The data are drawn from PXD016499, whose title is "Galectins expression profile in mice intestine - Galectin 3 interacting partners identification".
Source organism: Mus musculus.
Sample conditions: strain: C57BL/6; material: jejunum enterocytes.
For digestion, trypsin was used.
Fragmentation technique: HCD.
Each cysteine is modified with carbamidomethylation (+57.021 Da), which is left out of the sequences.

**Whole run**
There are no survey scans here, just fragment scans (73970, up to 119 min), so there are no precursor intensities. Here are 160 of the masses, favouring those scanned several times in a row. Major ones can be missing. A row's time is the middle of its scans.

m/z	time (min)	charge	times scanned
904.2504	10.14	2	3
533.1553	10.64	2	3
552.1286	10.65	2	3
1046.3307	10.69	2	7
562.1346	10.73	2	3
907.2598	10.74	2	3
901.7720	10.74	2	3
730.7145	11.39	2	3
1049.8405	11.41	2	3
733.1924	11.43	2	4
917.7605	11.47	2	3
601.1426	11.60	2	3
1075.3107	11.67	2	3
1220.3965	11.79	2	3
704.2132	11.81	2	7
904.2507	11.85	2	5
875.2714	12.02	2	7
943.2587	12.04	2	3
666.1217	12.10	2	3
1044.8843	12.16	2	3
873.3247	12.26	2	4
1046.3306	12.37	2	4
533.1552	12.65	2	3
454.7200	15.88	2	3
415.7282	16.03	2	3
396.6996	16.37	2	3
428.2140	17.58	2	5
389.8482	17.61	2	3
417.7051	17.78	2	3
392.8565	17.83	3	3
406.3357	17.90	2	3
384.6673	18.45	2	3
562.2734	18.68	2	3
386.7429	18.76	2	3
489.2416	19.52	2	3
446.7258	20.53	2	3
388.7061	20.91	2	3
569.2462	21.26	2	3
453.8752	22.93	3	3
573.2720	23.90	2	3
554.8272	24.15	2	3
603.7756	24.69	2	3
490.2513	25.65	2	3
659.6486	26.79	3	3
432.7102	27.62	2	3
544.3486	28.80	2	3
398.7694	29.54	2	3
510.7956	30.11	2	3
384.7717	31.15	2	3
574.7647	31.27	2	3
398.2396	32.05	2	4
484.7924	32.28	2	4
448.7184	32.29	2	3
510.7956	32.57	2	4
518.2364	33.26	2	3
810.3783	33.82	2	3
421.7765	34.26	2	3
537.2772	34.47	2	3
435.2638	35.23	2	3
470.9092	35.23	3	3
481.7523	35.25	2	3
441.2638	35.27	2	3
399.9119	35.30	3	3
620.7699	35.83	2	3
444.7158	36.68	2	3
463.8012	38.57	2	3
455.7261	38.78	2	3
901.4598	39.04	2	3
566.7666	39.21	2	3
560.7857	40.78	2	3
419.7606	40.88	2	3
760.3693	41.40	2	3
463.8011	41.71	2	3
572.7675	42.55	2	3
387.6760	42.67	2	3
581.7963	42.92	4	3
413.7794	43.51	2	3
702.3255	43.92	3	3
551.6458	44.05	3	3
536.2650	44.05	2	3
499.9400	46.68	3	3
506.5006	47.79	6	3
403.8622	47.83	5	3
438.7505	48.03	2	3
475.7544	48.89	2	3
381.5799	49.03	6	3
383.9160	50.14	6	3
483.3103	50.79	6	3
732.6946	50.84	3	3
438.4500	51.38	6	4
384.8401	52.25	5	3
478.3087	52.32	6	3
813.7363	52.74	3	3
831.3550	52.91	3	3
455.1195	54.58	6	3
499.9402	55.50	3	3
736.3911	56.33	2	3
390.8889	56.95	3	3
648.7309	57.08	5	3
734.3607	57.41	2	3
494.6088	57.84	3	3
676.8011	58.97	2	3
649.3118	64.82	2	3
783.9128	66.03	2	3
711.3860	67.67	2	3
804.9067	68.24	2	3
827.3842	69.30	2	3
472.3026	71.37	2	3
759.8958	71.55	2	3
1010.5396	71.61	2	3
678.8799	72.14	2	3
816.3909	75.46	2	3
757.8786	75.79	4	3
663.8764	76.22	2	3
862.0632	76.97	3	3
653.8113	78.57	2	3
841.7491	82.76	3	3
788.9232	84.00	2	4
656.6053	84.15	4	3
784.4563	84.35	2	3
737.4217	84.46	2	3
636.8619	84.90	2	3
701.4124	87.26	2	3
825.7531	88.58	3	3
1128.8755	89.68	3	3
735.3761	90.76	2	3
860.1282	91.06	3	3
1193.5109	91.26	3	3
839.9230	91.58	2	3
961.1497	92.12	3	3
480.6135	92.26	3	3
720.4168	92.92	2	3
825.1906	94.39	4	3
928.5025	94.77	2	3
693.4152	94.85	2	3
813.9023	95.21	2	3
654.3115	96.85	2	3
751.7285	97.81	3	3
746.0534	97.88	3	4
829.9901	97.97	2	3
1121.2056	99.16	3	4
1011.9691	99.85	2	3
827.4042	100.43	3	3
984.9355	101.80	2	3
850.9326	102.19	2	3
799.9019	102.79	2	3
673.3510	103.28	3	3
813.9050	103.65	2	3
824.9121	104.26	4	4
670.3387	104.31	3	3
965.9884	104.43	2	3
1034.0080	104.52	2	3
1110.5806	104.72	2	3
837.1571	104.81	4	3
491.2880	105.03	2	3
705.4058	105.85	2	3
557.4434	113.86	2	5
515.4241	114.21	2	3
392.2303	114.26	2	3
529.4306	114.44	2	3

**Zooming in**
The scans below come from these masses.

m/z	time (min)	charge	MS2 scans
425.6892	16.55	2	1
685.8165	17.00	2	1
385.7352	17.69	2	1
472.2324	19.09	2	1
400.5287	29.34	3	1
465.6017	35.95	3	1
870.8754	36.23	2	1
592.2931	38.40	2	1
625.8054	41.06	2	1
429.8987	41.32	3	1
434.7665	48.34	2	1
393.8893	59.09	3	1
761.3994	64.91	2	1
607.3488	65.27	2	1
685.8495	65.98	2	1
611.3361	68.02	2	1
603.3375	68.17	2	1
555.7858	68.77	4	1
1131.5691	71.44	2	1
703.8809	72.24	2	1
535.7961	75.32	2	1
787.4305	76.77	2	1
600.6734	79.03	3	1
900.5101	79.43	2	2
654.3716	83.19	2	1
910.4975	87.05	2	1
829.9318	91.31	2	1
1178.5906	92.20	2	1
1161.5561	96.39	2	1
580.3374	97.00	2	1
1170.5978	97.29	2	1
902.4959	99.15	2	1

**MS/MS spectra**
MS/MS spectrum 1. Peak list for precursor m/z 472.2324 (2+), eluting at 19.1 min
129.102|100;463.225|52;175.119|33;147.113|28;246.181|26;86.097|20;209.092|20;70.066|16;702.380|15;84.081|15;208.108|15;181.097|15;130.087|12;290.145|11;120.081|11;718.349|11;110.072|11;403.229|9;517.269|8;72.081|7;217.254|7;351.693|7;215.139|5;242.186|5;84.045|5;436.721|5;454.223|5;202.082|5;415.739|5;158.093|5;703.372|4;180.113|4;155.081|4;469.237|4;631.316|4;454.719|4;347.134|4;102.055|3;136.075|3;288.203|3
Possible identities: {"QPSNNLDR": 0.99}
Fragment matches: p-H2O²⁺ at 463.225 | y1 at 175.119 | imm L/I at 86.097 | b2-NH3 at 209.092 | imm P at 70.066 | b2-H2O at 208.108 | y2 at 290.145 | y6 at 718.349 | y3 at 403.229 | y4 at 517.269 | imm Q-NH3 at 84.045 | y1-NH3 at 158.093 | y5 at 631.316

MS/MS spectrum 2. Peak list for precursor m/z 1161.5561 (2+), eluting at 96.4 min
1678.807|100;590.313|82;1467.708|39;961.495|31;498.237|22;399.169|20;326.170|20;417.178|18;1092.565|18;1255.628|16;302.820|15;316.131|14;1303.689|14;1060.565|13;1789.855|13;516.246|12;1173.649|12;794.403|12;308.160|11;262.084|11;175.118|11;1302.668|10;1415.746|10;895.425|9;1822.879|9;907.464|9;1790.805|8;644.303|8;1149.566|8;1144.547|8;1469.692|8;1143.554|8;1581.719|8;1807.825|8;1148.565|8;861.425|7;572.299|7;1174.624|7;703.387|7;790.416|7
Possible identities: {"[Acetyl]-ICTVQPNPDYGGAITFLEER": 0.40}
Fragment matches: y15 at 1678.807 | y13 at 1467.708 | y8-NH3 at 961.495 | b4-H2O at 498.237 | b3-H2O at 399.169 | b3 at 417.178 | y10 at 1092.565 | y11 at 1255.628 | b2 at 316.131 | b4 at 516.246 | y6 at 794.403 | CT internal at 262.084 | y1 at 175.118 | y16-NH3²⁺ at 895.425 | b5 at 644.303

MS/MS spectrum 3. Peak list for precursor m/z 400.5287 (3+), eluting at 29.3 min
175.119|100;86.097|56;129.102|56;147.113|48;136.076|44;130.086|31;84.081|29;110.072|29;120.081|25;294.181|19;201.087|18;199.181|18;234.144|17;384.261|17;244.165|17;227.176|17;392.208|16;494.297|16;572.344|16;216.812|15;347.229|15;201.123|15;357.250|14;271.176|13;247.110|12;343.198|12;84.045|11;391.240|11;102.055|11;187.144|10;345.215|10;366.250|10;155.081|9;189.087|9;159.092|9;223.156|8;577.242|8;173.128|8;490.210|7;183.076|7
Possible identities: {"ARM[Oxidation]DSESLFK": 0.99}
Fragment matches: imm L/I at 86.097 | y1-H2O at 129.102 | y1 at 147.113 | y1-NH3 at 130.086 | imm K-NH3 at 84.081 | imm F at 120.081 | y2 at 294.181 | y4 at 494.297 | imm E-H2O at 84.045 | imm E at 102.055 | b5 at 577.242 | b4 at 490.210

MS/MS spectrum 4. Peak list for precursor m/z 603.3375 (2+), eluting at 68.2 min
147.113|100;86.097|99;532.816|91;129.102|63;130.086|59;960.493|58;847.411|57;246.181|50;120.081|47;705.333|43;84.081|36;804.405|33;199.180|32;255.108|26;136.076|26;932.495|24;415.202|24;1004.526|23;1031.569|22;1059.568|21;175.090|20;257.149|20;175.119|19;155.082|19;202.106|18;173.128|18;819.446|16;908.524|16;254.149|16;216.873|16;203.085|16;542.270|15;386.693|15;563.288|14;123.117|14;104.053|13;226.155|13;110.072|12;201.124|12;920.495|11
Possible identities: {"[Delta:H(2)C(2)]-DRPFFTGLVK": 0.80}
Fragment matches: y1 at 147.113 | imm L/I at 86.097 | y9²⁺ at 532.816 | y1-H2O at 129.102 | y1-NH3 at 130.086 | b8 at 960.493 | b7 at 847.411 | y2 at 246.181 | imm F at 120.081 | imm K-NH3 at 84.081 | a8 at 932.495 | b7-H2O²⁺ at 415.202 | a9 at 1031.569 | b9 at 1059.568 | y8 at 908.524 | b4 at 542.270 | b6-H2O²⁺ at 386.693

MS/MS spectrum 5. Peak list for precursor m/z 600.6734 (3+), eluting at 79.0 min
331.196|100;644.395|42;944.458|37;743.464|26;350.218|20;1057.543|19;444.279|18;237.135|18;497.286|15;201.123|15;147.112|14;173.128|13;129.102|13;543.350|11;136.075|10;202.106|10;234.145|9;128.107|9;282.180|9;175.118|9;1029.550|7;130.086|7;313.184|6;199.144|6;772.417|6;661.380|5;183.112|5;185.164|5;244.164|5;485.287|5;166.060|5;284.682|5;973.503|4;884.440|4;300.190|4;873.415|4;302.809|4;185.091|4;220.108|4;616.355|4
Possible identities: {"VHIFFQDGLVTVIPSK": 0.99}
Fragment matches: y3 at 331.196 | y6 at 644.395 | b8 at 944.458 | y7 at 743.464 | b3 at 350.218 | b9 at 1057.543 | y4 at 444.279 | b2 at 237.135 | b4 at 497.286 | VT internal at 201.123 | y1 at 147.112 | VT-CO internal at 173.128 | y1-H2O at 129.102 | y5 at 543.350 | y2 at 234.145 | VTV-H2O internal at 282.180 | a9 at 1029.550 | y1-NH3 at 130.086 | y3-H2O at 313.184 | b6 at 772.417 | VT-H2O internal at 183.112 | VTV internal at 300.190 | PS internal at 185.091

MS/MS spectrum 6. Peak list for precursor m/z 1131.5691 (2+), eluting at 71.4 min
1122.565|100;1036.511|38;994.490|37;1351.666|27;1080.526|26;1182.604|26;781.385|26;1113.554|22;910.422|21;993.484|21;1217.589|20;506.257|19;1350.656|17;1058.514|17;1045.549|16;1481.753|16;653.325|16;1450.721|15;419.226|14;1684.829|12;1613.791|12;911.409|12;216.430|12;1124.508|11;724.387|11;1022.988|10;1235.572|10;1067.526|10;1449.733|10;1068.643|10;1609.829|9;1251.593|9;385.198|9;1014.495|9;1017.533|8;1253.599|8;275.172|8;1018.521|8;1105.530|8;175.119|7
Possible identities: {"[Acetyl]-WRYPSLSLHGIEGAFSGSGAK": 0.85}
Fragment matches: p-H2O²⁺ at 1122.565 | b18²⁺ at 994.490 | y12 at 1080.526 | b9 at 1182.604 | y9 at 781.385 | y10 at 910.422 | y13 at 1217.589 | y6 at 506.257 | b20²⁺ at 1058.514 | b8 at 1045.549 | b12 at 1481.753 | y7 at 653.325 | y5 at 419.226 | b19²⁺ at 1022.988 | b14 at 1609.829 | b2 at 385.198 | b19-NH3²⁺ at 1014.495 | y20²⁺ at 1017.533 | y3 at 275.172

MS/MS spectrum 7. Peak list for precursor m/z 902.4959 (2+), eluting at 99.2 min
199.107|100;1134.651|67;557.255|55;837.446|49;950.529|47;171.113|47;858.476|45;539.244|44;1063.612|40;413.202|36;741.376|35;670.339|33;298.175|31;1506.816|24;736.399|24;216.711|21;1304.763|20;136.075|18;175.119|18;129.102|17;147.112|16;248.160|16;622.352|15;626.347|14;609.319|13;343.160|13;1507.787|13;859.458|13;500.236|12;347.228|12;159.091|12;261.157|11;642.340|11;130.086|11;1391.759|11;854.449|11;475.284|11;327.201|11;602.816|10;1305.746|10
Possible identities: {"[Delta:H(2)C(2)]-TAVDSGIALLTNFQVTK": 0.90}
Fragment matches: b2 at 199.107 | y10 at 1134.651 | b6 at 557.255 | y7 at 837.446 | y8 at 950.529 | a2 at 171.113 | b6-H2O at 539.244 | y9 at 1063.612 | b4 at 413.202 | b8 at 741.376 | b7 at 670.339 | b3 at 298.175 | y14 at 1506.816 | y6 at 736.399 | y12 at 1304.763 | y1-H2O at 129.102 | y1 at 147.112 | y2 at 248.160 | y5 at 622.352 | b5 at 500.236 | y3 at 347.228 | a7 at 642.340 | y1-NH3 at 130.086 | y4 at 475.284

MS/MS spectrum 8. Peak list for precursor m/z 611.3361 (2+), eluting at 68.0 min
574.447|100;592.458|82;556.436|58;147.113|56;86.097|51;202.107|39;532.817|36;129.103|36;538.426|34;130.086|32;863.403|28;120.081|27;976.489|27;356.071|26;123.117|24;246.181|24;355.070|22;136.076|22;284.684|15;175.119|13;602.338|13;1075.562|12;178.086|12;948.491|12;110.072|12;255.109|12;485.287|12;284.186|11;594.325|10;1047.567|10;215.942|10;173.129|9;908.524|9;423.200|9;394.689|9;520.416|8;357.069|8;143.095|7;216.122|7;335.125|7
Possible identities: {"[Acetyl]-DRPFFTGLVK": 0.70}
Fragment matches: y1 at 147.113 | imm L/I at 86.097 | y9²⁺ at 532.817 | y1-H2O at 129.103 | y1-NH3 at 130.086 | b7 at 863.403 | imm F at 120.081 | b8 at 976.489 | y2 at 246.181 | b9 at 1075.562 | a8 at 948.491 | a9 at 1047.567 | y8 at 908.524 | b7-H2O²⁺ at 423.200 | b6-H2O²⁺ at 394.689

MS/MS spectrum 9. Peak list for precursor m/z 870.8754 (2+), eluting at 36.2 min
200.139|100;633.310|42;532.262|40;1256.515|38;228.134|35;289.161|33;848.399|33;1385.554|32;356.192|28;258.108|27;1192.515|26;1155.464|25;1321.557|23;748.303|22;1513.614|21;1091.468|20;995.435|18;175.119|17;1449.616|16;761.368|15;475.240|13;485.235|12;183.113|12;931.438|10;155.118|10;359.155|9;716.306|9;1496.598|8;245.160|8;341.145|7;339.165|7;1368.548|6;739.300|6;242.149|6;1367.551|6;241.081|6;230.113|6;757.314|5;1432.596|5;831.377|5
Possible identities: {"NIQETCM[Oxidation]SQTGWNR": 0.99}
Fragment matches: a2 at 200.139 | y5 at 633.310 | y4 at 532.262 | y10 at 1256.515 | b2 at 228.134 | y2 at 289.161 | y7 at 848.399 | y11 at 1385.554 | b3 at 356.192 | QE internal at 258.108 | y10-CH4SO at 1192.515 | y9 at 1155.464 | y11-CH4SO at 1321.557 | y12-H2O²⁺ at 748.303 | y12 at 1513.614 | y9-CH4SO at 1091.468 | y8 at 995.435 | y1 at 175.119 | y12-CH4SO at 1449.616 | y6 at 761.368 | y3 at 475.240 | b4 at 485.235 | y8-CH4SO at 931.438 | QET internal at 359.155 | y12-NH3 at 1496.598 | QET-H2O internal at 341.145 | b3-NH3 at 339.165 | y11-H2O+i at 1368.548 | IQ internal at 242.149 | y11-H2O at 1367.551 | QT internal at 230.113 | y12²⁺ at 757.314 | y7-NH3 at 831.377

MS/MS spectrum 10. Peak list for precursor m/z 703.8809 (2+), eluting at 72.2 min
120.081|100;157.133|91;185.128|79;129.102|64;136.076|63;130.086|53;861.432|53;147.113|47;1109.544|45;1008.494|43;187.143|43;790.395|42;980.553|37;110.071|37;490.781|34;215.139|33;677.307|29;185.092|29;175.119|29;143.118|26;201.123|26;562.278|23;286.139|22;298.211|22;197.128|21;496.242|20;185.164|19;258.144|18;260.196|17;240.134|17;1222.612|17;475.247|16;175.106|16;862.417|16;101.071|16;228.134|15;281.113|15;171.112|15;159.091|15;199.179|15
Possible identities: {"AILTFALDSAEQK": 0.99}
Fragment matches: imm F at 120.081 | a2 at 157.133 | b2 at 185.128 | y1-H2O at 129.102 | y1-NH3 at 130.086 | y8 at 861.432 | y1 at 147.113 | y10 at 1109.544 | y9 at 1008.494 | LT-CO internal at 187.143 | y7 at 790.395 | LT internal at 215.139 | y6 at 677.307 | y5 at 562.278 | b3 at 298.211 | LT-H2O internal at 197.128 | y9-NH3²⁺ at 496.242 | y2-NH3 at 258.144 | y11 at 1222.612 | y4 at 475.247 | imm Q at 101.071

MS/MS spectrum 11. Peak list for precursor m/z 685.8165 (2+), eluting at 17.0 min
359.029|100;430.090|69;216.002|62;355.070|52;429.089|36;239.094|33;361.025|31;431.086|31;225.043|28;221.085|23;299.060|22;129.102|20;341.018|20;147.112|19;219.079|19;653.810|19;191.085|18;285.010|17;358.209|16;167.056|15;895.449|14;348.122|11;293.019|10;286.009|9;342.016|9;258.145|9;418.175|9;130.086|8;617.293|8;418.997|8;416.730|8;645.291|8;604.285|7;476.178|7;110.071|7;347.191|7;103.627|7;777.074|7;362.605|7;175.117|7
Possible identities: {"M[Oxidation]AEQYKEQAEK": 0.90}
Fragment matches: y1-H2O at 129.102 | y1 at 147.112 | b2 at 219.079 | p-CH4SO²⁺ at 653.810 | a2 at 191.085 | y7 at 895.449 | b3 at 348.122 | y2-H2O at 258.145 | y1-NH3 at 130.086 | y5 at 604.285 | b4 at 476.178 | y3 at 347.191

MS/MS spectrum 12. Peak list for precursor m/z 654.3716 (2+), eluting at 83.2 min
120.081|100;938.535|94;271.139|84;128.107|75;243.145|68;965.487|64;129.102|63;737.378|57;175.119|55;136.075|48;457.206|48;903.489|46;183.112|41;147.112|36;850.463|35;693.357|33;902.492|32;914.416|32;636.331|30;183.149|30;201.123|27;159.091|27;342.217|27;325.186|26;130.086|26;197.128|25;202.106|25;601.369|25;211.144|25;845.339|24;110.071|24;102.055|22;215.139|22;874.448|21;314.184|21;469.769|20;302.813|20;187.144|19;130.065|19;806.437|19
Possible identities: {"GGGVVPYLGTFLK": 0.90}
Fragment matches: imm F at 120.081 | y8 at 938.535 | b4 at 271.139 | a4 at 243.145 | y1-H2O at 129.102 | imm Y at 136.075 | y1 at 147.112 | y1-NH3 at 130.086 | y8²⁺ at 469.769
Probable second peptide in the scan: SESIRPDEFPLEIFER [z=3] - y1 at 175.119 | y5 at 693.357 | y6 at 806.437 | y7 at 903.489 | b8 at 914.416

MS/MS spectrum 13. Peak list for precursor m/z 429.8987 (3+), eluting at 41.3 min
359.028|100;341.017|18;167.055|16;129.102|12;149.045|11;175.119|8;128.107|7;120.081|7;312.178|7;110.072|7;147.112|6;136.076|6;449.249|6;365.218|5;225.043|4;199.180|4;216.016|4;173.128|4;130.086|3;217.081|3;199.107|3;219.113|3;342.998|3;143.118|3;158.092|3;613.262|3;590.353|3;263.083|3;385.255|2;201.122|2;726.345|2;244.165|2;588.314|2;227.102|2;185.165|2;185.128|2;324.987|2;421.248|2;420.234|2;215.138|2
Possible identities: {"[Delta:H(2)C(2)]-VSVHIIEGDHR": 0.35}
Fragment matches: y1 at 175.119 | y2 at 312.178 | imm H at 110.072 | b4 at 449.249 | y1-NH3 at 158.092 | y5 at 613.262 | y6 at 726.345 | a2 at 185.128

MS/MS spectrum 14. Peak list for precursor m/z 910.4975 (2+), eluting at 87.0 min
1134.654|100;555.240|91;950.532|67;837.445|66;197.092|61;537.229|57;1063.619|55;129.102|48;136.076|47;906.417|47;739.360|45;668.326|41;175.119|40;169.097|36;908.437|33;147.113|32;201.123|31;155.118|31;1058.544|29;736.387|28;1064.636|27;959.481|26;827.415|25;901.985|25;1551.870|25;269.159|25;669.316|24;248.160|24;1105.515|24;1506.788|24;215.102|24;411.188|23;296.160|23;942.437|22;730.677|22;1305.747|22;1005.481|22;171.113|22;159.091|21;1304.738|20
Possible identities: {"[Acetyl]-TAVDSGIALLTNFQVTK": 0.40}
Fragment matches: y10 at 1134.654 | b6-H2O at 555.240 | y8 at 950.532 | y7 at 837.445 | b2-H2O at 197.092 | y9 at 1063.619 | y1-H2O at 129.102 | b8-H2O at 739.360 | b7-H2O at 668.326 | y1 at 147.113 | VT internal at 201.123 | y6 at 736.387 | p-NH3²⁺ at 901.985 | y2 at 248.160 | y14 at 1506.788 | b2 at 215.102 | b4-H2O at 411.188 | b3-H2O at 296.160 | y12+i at 1305.747 | AV internal at 171.113 | y12 at 1304.738

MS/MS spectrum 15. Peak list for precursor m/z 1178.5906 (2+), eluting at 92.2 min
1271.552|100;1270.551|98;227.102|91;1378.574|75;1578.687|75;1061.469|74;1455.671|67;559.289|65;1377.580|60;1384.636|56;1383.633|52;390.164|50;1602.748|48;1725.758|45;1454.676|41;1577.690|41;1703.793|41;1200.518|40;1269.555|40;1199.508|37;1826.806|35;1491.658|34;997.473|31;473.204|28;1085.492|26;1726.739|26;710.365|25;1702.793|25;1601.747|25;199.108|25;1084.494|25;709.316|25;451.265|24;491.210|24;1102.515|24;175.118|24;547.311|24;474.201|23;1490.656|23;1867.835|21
Possible identities: {"GLWGLVNNAGISIPSGPNEWM[Oxidation]K": 0.60}
Fragment matches: y9 at 1061.469 | y9-CH4SO at 997.473

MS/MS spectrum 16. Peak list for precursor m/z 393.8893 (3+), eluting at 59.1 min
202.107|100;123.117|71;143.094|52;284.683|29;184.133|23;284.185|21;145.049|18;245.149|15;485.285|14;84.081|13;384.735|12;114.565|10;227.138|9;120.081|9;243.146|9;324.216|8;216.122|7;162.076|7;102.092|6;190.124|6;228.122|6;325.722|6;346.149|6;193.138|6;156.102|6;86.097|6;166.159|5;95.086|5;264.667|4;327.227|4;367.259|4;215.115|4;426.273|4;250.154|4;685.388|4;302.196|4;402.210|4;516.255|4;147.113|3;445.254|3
Possible identities: {"DRPFFTGLVK": 0.60}
Fragment matches: imm K-NH3 at 84.081 | imm F at 120.081 | imm L/I at 86.097 | b4 at 516.255 | y1 at 147.113

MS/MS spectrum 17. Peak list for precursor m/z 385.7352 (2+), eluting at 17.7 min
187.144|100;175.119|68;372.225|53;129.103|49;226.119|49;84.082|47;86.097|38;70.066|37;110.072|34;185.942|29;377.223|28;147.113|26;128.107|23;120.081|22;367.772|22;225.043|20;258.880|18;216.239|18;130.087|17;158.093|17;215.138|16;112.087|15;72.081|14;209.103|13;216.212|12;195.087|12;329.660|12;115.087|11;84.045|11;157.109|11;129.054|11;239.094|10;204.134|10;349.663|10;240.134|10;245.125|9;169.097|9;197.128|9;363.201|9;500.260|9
Possible identities: no confident match

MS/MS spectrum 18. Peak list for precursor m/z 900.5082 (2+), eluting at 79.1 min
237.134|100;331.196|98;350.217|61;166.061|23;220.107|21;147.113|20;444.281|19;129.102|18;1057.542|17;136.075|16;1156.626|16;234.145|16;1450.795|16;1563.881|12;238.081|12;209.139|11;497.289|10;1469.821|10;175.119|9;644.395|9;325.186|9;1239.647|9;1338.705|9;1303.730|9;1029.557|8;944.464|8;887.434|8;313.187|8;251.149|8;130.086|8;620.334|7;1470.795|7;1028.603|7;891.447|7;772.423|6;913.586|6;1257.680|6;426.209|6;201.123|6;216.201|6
The same neutral mass as scan 5, at another charge and at about the same time. Shared peaks include scan 5's b6, b8, b9, y1, y2, y3, y4 and y6.
Possible identities: {"VHIFFQDGLVTVIPSK": 0.99}
Fragment matches: b2 at 237.134 | y3 at 331.196 | b3 at 350.217 | y1 at 147.113 | y4 at 444.281 | y1-H2O at 129.102 | b9 at 1057.542 | b10 at 1156.626 | y2 at 234.145 | y13 at 1450.795 | y14 at 1563.881 | a2 at 209.139 | b4 at 497.289 | b13 at 1469.821 | y6 at 644.395 | b11-H2O at 1239.647 | b12-H2O at 1338.705 | y12 at 1303.730 | a9 at 1029.557 | b8 at 944.464 | b7 at 887.434 | y3-H2O at 313.187 | HI internal at 251.149 | y1-NH3 at 130.086 | b11-H2O²⁺ at 620.334 | y10 at 1028.603 | b6 at 772.423 | y9 at 913.586 | b11 at 1257.680 | VT internal at 201.123

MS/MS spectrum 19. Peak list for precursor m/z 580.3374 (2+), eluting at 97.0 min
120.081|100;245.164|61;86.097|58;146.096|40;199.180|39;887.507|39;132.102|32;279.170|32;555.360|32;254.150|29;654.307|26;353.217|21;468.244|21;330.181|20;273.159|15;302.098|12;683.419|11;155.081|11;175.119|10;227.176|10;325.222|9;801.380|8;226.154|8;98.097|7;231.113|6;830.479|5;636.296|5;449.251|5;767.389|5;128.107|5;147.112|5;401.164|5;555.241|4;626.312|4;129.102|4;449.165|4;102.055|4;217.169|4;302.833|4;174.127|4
Possible identities: {"[Delta:H(2)C(2)]-VFGFQPLAVR": 0.75}
Fragment matches: imm F at 120.081 | a2 at 245.164 | imm L/I at 86.097 | y8 at 887.507 | y5 at 555.360 | b3 at 330.181 | b2 at 273.159 | y6 at 683.419 | y1 at 175.119 | a1 at 98.097 | y7 at 830.479

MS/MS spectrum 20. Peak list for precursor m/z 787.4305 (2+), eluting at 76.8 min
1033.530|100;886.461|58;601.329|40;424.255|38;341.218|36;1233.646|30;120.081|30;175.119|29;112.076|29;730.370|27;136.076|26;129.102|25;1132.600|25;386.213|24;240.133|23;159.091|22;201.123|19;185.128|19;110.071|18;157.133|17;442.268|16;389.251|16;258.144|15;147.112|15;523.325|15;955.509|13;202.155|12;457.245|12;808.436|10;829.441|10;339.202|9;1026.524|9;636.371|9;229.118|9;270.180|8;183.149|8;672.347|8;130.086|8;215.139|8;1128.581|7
Possible identities: {"ALK[Formyl]TVFGVEPDLTR": 0.85, "[Formyl]-ALKTVFGVEPDLTR": 0.05}
Fragment matches, taking the likeliest candidate: y9 at 1033.530 | y8 at 886.461 | y5 at 601.329 | b4-H2O at 424.255 | b3 at 341.218 | y11 at 1233.646 | imm F at 120.081 | y1 at 175.119 | y6 at 730.370 | y10 at 1132.600 | K[Formyl]T-H2O internal at 240.133 | TV internal at 201.123 | b2 at 185.128 | a2 at 157.133 | b4 at 442.268 | y3 at 389.251 | K[Formyl]T internal at 258.144 | b5-H2O at 523.325 | y7 at 829.441 | VE internal at 229.118 | LK[Formyl] internal at 270.180 | LT internal at 215.139

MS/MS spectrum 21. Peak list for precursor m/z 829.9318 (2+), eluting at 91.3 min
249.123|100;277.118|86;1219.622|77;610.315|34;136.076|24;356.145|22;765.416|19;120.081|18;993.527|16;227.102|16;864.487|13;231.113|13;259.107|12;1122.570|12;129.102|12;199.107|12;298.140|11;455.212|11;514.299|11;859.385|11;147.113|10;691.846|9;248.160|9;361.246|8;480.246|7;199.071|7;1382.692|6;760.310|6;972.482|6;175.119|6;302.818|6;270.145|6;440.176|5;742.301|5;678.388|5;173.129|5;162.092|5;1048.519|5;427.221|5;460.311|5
Possible identities: {"[Delta:H(2)C(2)]-DGVVTIGCIGFPNVGK": 0.35}
Fragment matches: imm F at 120.081 | y1-H2O at 129.102 | b3 at 298.140 | y5 at 514.299 | y1 at 147.113 | b5-H2O at 480.246 | b2 at 199.071 | a3 at 270.145 | y10 at 1048.519

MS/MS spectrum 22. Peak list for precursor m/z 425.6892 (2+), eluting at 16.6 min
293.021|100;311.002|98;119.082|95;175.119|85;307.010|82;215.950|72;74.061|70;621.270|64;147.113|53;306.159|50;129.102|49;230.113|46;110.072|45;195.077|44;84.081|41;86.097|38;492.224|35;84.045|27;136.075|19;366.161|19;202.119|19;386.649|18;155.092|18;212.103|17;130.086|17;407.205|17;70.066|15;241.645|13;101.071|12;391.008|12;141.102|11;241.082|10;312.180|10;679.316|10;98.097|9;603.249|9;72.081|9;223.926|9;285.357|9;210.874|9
Possible identities: {"TQEGEMR": 0.95}
Fragment matches: y1 at 175.119 | a1 at 74.061 | y5 at 621.270 | y2 at 306.159 | b2 at 230.113 | y4 at 492.224 | imm E-H2O at 84.045 | y6-H2O²⁺ at 366.161 | a2 at 202.119 | b2-H2O at 212.103 | imm Q at 101.071 | y5-H2O at 603.249

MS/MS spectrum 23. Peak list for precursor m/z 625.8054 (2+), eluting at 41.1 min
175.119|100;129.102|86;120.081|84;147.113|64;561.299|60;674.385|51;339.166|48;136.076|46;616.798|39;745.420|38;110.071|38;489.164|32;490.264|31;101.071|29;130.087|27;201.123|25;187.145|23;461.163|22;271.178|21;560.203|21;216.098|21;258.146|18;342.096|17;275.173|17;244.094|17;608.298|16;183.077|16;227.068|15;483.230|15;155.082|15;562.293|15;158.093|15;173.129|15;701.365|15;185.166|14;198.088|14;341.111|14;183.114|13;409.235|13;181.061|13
Possible identities: {"QDDFALASQQK": 0.99}
Fragment matches: y1-H2O at 129.102 | imm F at 120.081 | y1 at 147.113 | y5 at 561.299 | y6 at 674.385 | p-H2O²⁺ at 616.798 | y7 at 745.420 | b4-NH3 at 489.164 | y4 at 490.264 | a1 at 101.071 | y1-NH3 at 130.087 | b5-NH3 at 560.203 | a2 at 216.098 | y2-NH3 at 258.146 | b3-NH3 at 342.096 | y2 at 275.173 | b2 at 244.094 | b2-NH3 at 227.068 | b3-H2O at 341.111

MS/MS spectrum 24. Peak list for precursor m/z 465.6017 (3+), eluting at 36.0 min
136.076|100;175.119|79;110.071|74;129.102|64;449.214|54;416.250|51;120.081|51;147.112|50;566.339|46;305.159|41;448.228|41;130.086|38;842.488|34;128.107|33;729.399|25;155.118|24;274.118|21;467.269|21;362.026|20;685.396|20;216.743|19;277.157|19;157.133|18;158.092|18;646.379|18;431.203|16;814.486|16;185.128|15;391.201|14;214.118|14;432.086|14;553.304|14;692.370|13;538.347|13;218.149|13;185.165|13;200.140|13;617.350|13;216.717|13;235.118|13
Possible identities: none found

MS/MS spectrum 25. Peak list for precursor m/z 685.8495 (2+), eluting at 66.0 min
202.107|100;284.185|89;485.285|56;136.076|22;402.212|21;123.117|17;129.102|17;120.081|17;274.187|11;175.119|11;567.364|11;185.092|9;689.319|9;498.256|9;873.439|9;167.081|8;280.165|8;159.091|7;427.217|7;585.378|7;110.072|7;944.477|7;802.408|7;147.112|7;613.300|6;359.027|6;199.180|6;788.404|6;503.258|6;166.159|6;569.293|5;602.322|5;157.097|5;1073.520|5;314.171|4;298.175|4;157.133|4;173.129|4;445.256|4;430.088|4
Possible identities: {"[Delta:H(2)C(2)]-ASLEAAIADAEQR": 0.85}
Fragment matches: y1 at 175.119 | b2 at 185.092 | y6 at 689.319 | b5 at 498.256 | y8 at 873.439 | b2-H2O at 167.081 | b3-H2O at 280.165 | b4 at 427.217 | y9 at 944.477 | y7 at 802.408 | y4 at 503.258 | b6 at 569.293 | a2 at 157.097 | y10 at 1073.520 | b3 at 298.175

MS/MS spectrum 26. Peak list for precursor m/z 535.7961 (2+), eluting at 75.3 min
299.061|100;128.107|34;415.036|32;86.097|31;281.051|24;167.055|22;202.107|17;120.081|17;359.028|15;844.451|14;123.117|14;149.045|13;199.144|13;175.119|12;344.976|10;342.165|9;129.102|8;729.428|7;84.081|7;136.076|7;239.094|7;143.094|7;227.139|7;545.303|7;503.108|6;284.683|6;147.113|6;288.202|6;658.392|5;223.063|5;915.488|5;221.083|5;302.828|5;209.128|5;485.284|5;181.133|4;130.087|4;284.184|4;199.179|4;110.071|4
Possible identities: {"[Acetyl]-LADALQELR": 0.85}
Fragment matches: a1 at 128.107 | imm L/I at 86.097 | y7 at 844.451 | a2 at 199.144 | y1 at 175.119 | b3 at 342.165 | y6 at 729.428 | b2 at 227.139 | y4 at 545.303 | y2 at 288.202 | y5 at 658.392 | y8 at 915.488 | b2-H2O at 209.128

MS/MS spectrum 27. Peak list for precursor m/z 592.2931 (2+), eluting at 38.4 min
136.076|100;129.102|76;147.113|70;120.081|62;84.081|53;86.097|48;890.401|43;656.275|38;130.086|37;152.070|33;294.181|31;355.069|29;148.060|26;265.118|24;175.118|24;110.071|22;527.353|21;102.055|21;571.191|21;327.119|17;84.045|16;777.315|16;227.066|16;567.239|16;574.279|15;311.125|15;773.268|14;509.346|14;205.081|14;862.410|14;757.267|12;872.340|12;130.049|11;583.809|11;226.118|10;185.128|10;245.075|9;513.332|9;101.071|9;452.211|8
Possible identities: {"ARMDSESLFK": 0.90}
Fragment matches: y1-H2O at 129.102 | y1 at 147.113 | imm F at 120.081 | imm K-NH3 at 84.081 | imm L/I at 86.097 | b8 at 890.401 | y1-NH3 at 130.086 | y2 at 294.181 | imm E at 102.055 | imm E-H2O at 84.045 | b7 at 777.315 | a8 at 862.410

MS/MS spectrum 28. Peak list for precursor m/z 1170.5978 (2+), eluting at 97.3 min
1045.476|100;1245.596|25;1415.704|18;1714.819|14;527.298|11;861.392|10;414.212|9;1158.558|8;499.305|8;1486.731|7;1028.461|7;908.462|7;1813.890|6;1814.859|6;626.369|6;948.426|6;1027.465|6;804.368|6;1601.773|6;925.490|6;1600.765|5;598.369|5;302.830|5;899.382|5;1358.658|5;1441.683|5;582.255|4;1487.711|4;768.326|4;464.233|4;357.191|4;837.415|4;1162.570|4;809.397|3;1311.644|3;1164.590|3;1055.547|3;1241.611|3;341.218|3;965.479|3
Possible identities: {"GLWGLVNNAGISIPSGPNEWMK": 0.99}
Fragment matches: y9 at 1045.476 | y11 at 1245.596 | y13 at 1415.704 | y16 at 1714.819 | b5 at 527.298 | y7 at 861.392 | b4 at 414.212 | y10 at 1158.558 | a5 at 499.305 | y14 at 1486.731 | y9-NH3 at 1028.461 | b9-NH3 at 908.462 | y17 at 1813.890 | b6 at 626.369 | y8 at 948.426 | y9-H2O at 1027.465 | y6 at 804.368 | y15+i at 1601.773 | b9 at 925.490 | y15 at 1600.765 | a6 at 598.369 | y12 at 1358.658 | PSGPNE internal at 582.255 | y3 at 464.233 | b3 at 357.191 | b8-NH3 at 837.415 | b10-NH3 at 965.479

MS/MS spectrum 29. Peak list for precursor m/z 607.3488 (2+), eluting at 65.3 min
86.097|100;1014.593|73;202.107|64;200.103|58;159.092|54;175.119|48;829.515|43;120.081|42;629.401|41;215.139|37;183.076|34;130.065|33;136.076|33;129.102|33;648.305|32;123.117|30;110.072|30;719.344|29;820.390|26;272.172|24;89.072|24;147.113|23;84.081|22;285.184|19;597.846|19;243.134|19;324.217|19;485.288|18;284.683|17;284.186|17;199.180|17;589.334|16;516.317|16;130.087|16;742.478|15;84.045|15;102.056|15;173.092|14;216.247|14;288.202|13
Possible identities: {"AQGQSILEVLR": 0.99}
Fragment matches: imm L/I at 86.097 | y9 at 1014.593 | b2 at 200.103 | y1 at 175.119 | y7 at 829.515 | y5 at 629.401 | b2-NH3 at 183.076 | y4 at 516.317 | y6 at 742.478 | imm E-H2O at 84.045 | imm E at 102.056 | y2 at 288.202

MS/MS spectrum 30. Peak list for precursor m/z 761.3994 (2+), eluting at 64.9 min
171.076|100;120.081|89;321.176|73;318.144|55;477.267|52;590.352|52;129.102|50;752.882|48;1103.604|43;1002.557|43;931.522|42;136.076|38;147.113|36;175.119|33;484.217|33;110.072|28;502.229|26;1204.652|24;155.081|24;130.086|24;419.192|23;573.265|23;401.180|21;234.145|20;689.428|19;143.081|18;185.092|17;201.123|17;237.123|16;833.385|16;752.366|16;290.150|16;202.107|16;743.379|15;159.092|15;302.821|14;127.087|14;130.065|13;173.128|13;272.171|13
Possible identities: {"[Delta:H(2)C(2)]-SGFTTANQVLGVSSK": 0.80}
Fragment matches: b2 at 171.076 | imm F at 120.081 | y3 at 321.176 | b3 at 318.144 | y5 at 477.267 | y6 at 590.352 | y1-H2O at 129.102 | p-NH3²⁺ at 752.882 | y11 at 1103.604 | y10 at 1002.557 | y9 at 931.522 | y1 at 147.113 | b5-H2O at 502.229 | y12 at 1204.652 | y1-NH3 at 130.086 | b4 at 419.192 | b6-H2O at 573.265 | b4-H2O at 401.180 | y2 at 234.145 | a2 at 143.081 | b8 at 833.385 | a3 at 290.150

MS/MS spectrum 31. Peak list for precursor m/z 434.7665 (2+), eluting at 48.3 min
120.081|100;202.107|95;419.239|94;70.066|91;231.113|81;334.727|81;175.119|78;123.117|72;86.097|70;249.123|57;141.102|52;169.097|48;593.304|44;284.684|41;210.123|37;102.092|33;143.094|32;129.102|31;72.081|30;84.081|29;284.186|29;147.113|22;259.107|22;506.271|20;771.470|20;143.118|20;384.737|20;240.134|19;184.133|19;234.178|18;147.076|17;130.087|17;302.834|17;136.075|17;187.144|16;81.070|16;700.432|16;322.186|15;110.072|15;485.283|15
Possible identities: {"PAAVELLR": 0.55}
Fragment matches: imm P at 70.066 | y1 at 175.119 | imm L/I at 86.097 | a2 at 141.102 | b2 at 169.097 | imm V at 72.081 | y7 at 771.470 | b3 at 240.134 | y6 at 700.432

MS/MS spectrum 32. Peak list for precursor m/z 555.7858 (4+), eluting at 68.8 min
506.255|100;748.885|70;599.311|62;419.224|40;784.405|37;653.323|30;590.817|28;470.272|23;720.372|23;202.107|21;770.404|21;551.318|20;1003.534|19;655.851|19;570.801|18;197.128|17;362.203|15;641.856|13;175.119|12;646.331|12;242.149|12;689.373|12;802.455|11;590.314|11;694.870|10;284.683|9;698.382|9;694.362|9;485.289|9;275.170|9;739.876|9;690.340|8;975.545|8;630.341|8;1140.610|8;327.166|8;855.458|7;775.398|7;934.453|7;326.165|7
Relative to scan 6, this peptide measures about 42.01 Da lighter. Recurring here: scan 6's y3, y5 and y7. Moved by the same mass: scan 6's b8 to 1003.534.
Possible identities: {"WRYPSLSLHGIEGAFSGSGAK": 0.99}
Fragment matches: b3 at 506.255 | b13²⁺ at 748.885 | b10²⁺ at 599.311 | y5 at 419.224 | b14²⁺ at 784.405 | y7 at 653.323 | b12²⁺ at 720.372 | b8 at 1003.534 | b11²⁺ at 655.851 | b9²⁺ at 570.801 | y4 at 362.203 | y3 at 275.170 | b13-H2O²⁺ at 739.876 | b5 at 690.340 | a8 at 975.545 | y7²⁺ at 327.166 | b14-H2O²⁺ at 775.398 | b2-NH3 at 326.165

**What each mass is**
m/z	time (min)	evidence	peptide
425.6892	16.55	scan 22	TQEGEMR
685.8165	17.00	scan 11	M[Oxidation]AEQYKEQAEK
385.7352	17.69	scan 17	unlabelled
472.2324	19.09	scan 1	QPSNNLDR
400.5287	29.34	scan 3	ARM[Oxidation]DSESLFK
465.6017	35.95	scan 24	unlabelled
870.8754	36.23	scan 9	NIQETCM[Oxidation]SQTGWNR
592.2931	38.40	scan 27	ARMDSESLFK
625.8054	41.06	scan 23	QDDFALASQQK
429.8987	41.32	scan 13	[Delta:H(2)C(2)]-VSVHIIEGDHR (only a guess)
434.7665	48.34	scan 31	PAAVELLR (uncertain)
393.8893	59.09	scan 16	DRPFFTGLVK (uncertain)
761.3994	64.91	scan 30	[Delta:H(2)C(2)]-SGFTTANQVLGVSSK (uncertain)
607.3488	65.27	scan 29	AQGQSILEVLR
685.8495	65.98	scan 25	[Delta:H(2)C(2)]-ASLEAAIADAEQR
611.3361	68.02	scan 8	[Acetyl]-DRPFFTGLVK (uncertain)
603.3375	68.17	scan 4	[Delta:H(2)C(2)]-DRPFFTGLVK (uncertain)
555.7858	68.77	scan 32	WRYPSLSLHGIEGAFSGSGAK
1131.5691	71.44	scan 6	[Acetyl]-WRYPSLSLHGIEGAFSGSGAK
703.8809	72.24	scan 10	AILTFALDSAEQK
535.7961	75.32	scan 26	[Acetyl]-LADALQELR
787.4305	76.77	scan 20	ALK[Formyl]TVFGVEPDLTR (site uncertain)
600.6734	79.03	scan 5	VHIFFQDGLVTVIPSK
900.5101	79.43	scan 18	VHIFFQDGLVTVIPSK
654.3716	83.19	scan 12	GGGVVPYLGTFLK
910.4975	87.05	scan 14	[Acetyl]-TAVDSGIALLTNFQVTK (only a guess)
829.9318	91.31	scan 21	[Delta:H(2)C(2)]-DGVVTIGCIGFPNVGK (only a guess)
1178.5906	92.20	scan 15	GLWGLVNNAGISIPSGPNEWM[Oxidation]K (uncertain)
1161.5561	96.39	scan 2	[Acetyl]-ICTVQPNPDYGGAITFLEER (only a guess)
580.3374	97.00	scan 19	[Delta:H(2)C(2)]-VFGFQPLAVR (uncertain)
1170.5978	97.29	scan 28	GLWGLVNNAGISIPSGPNEWMK
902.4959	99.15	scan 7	[Delta:H(2)C(2)]-TAVDSGIALLTNFQVTK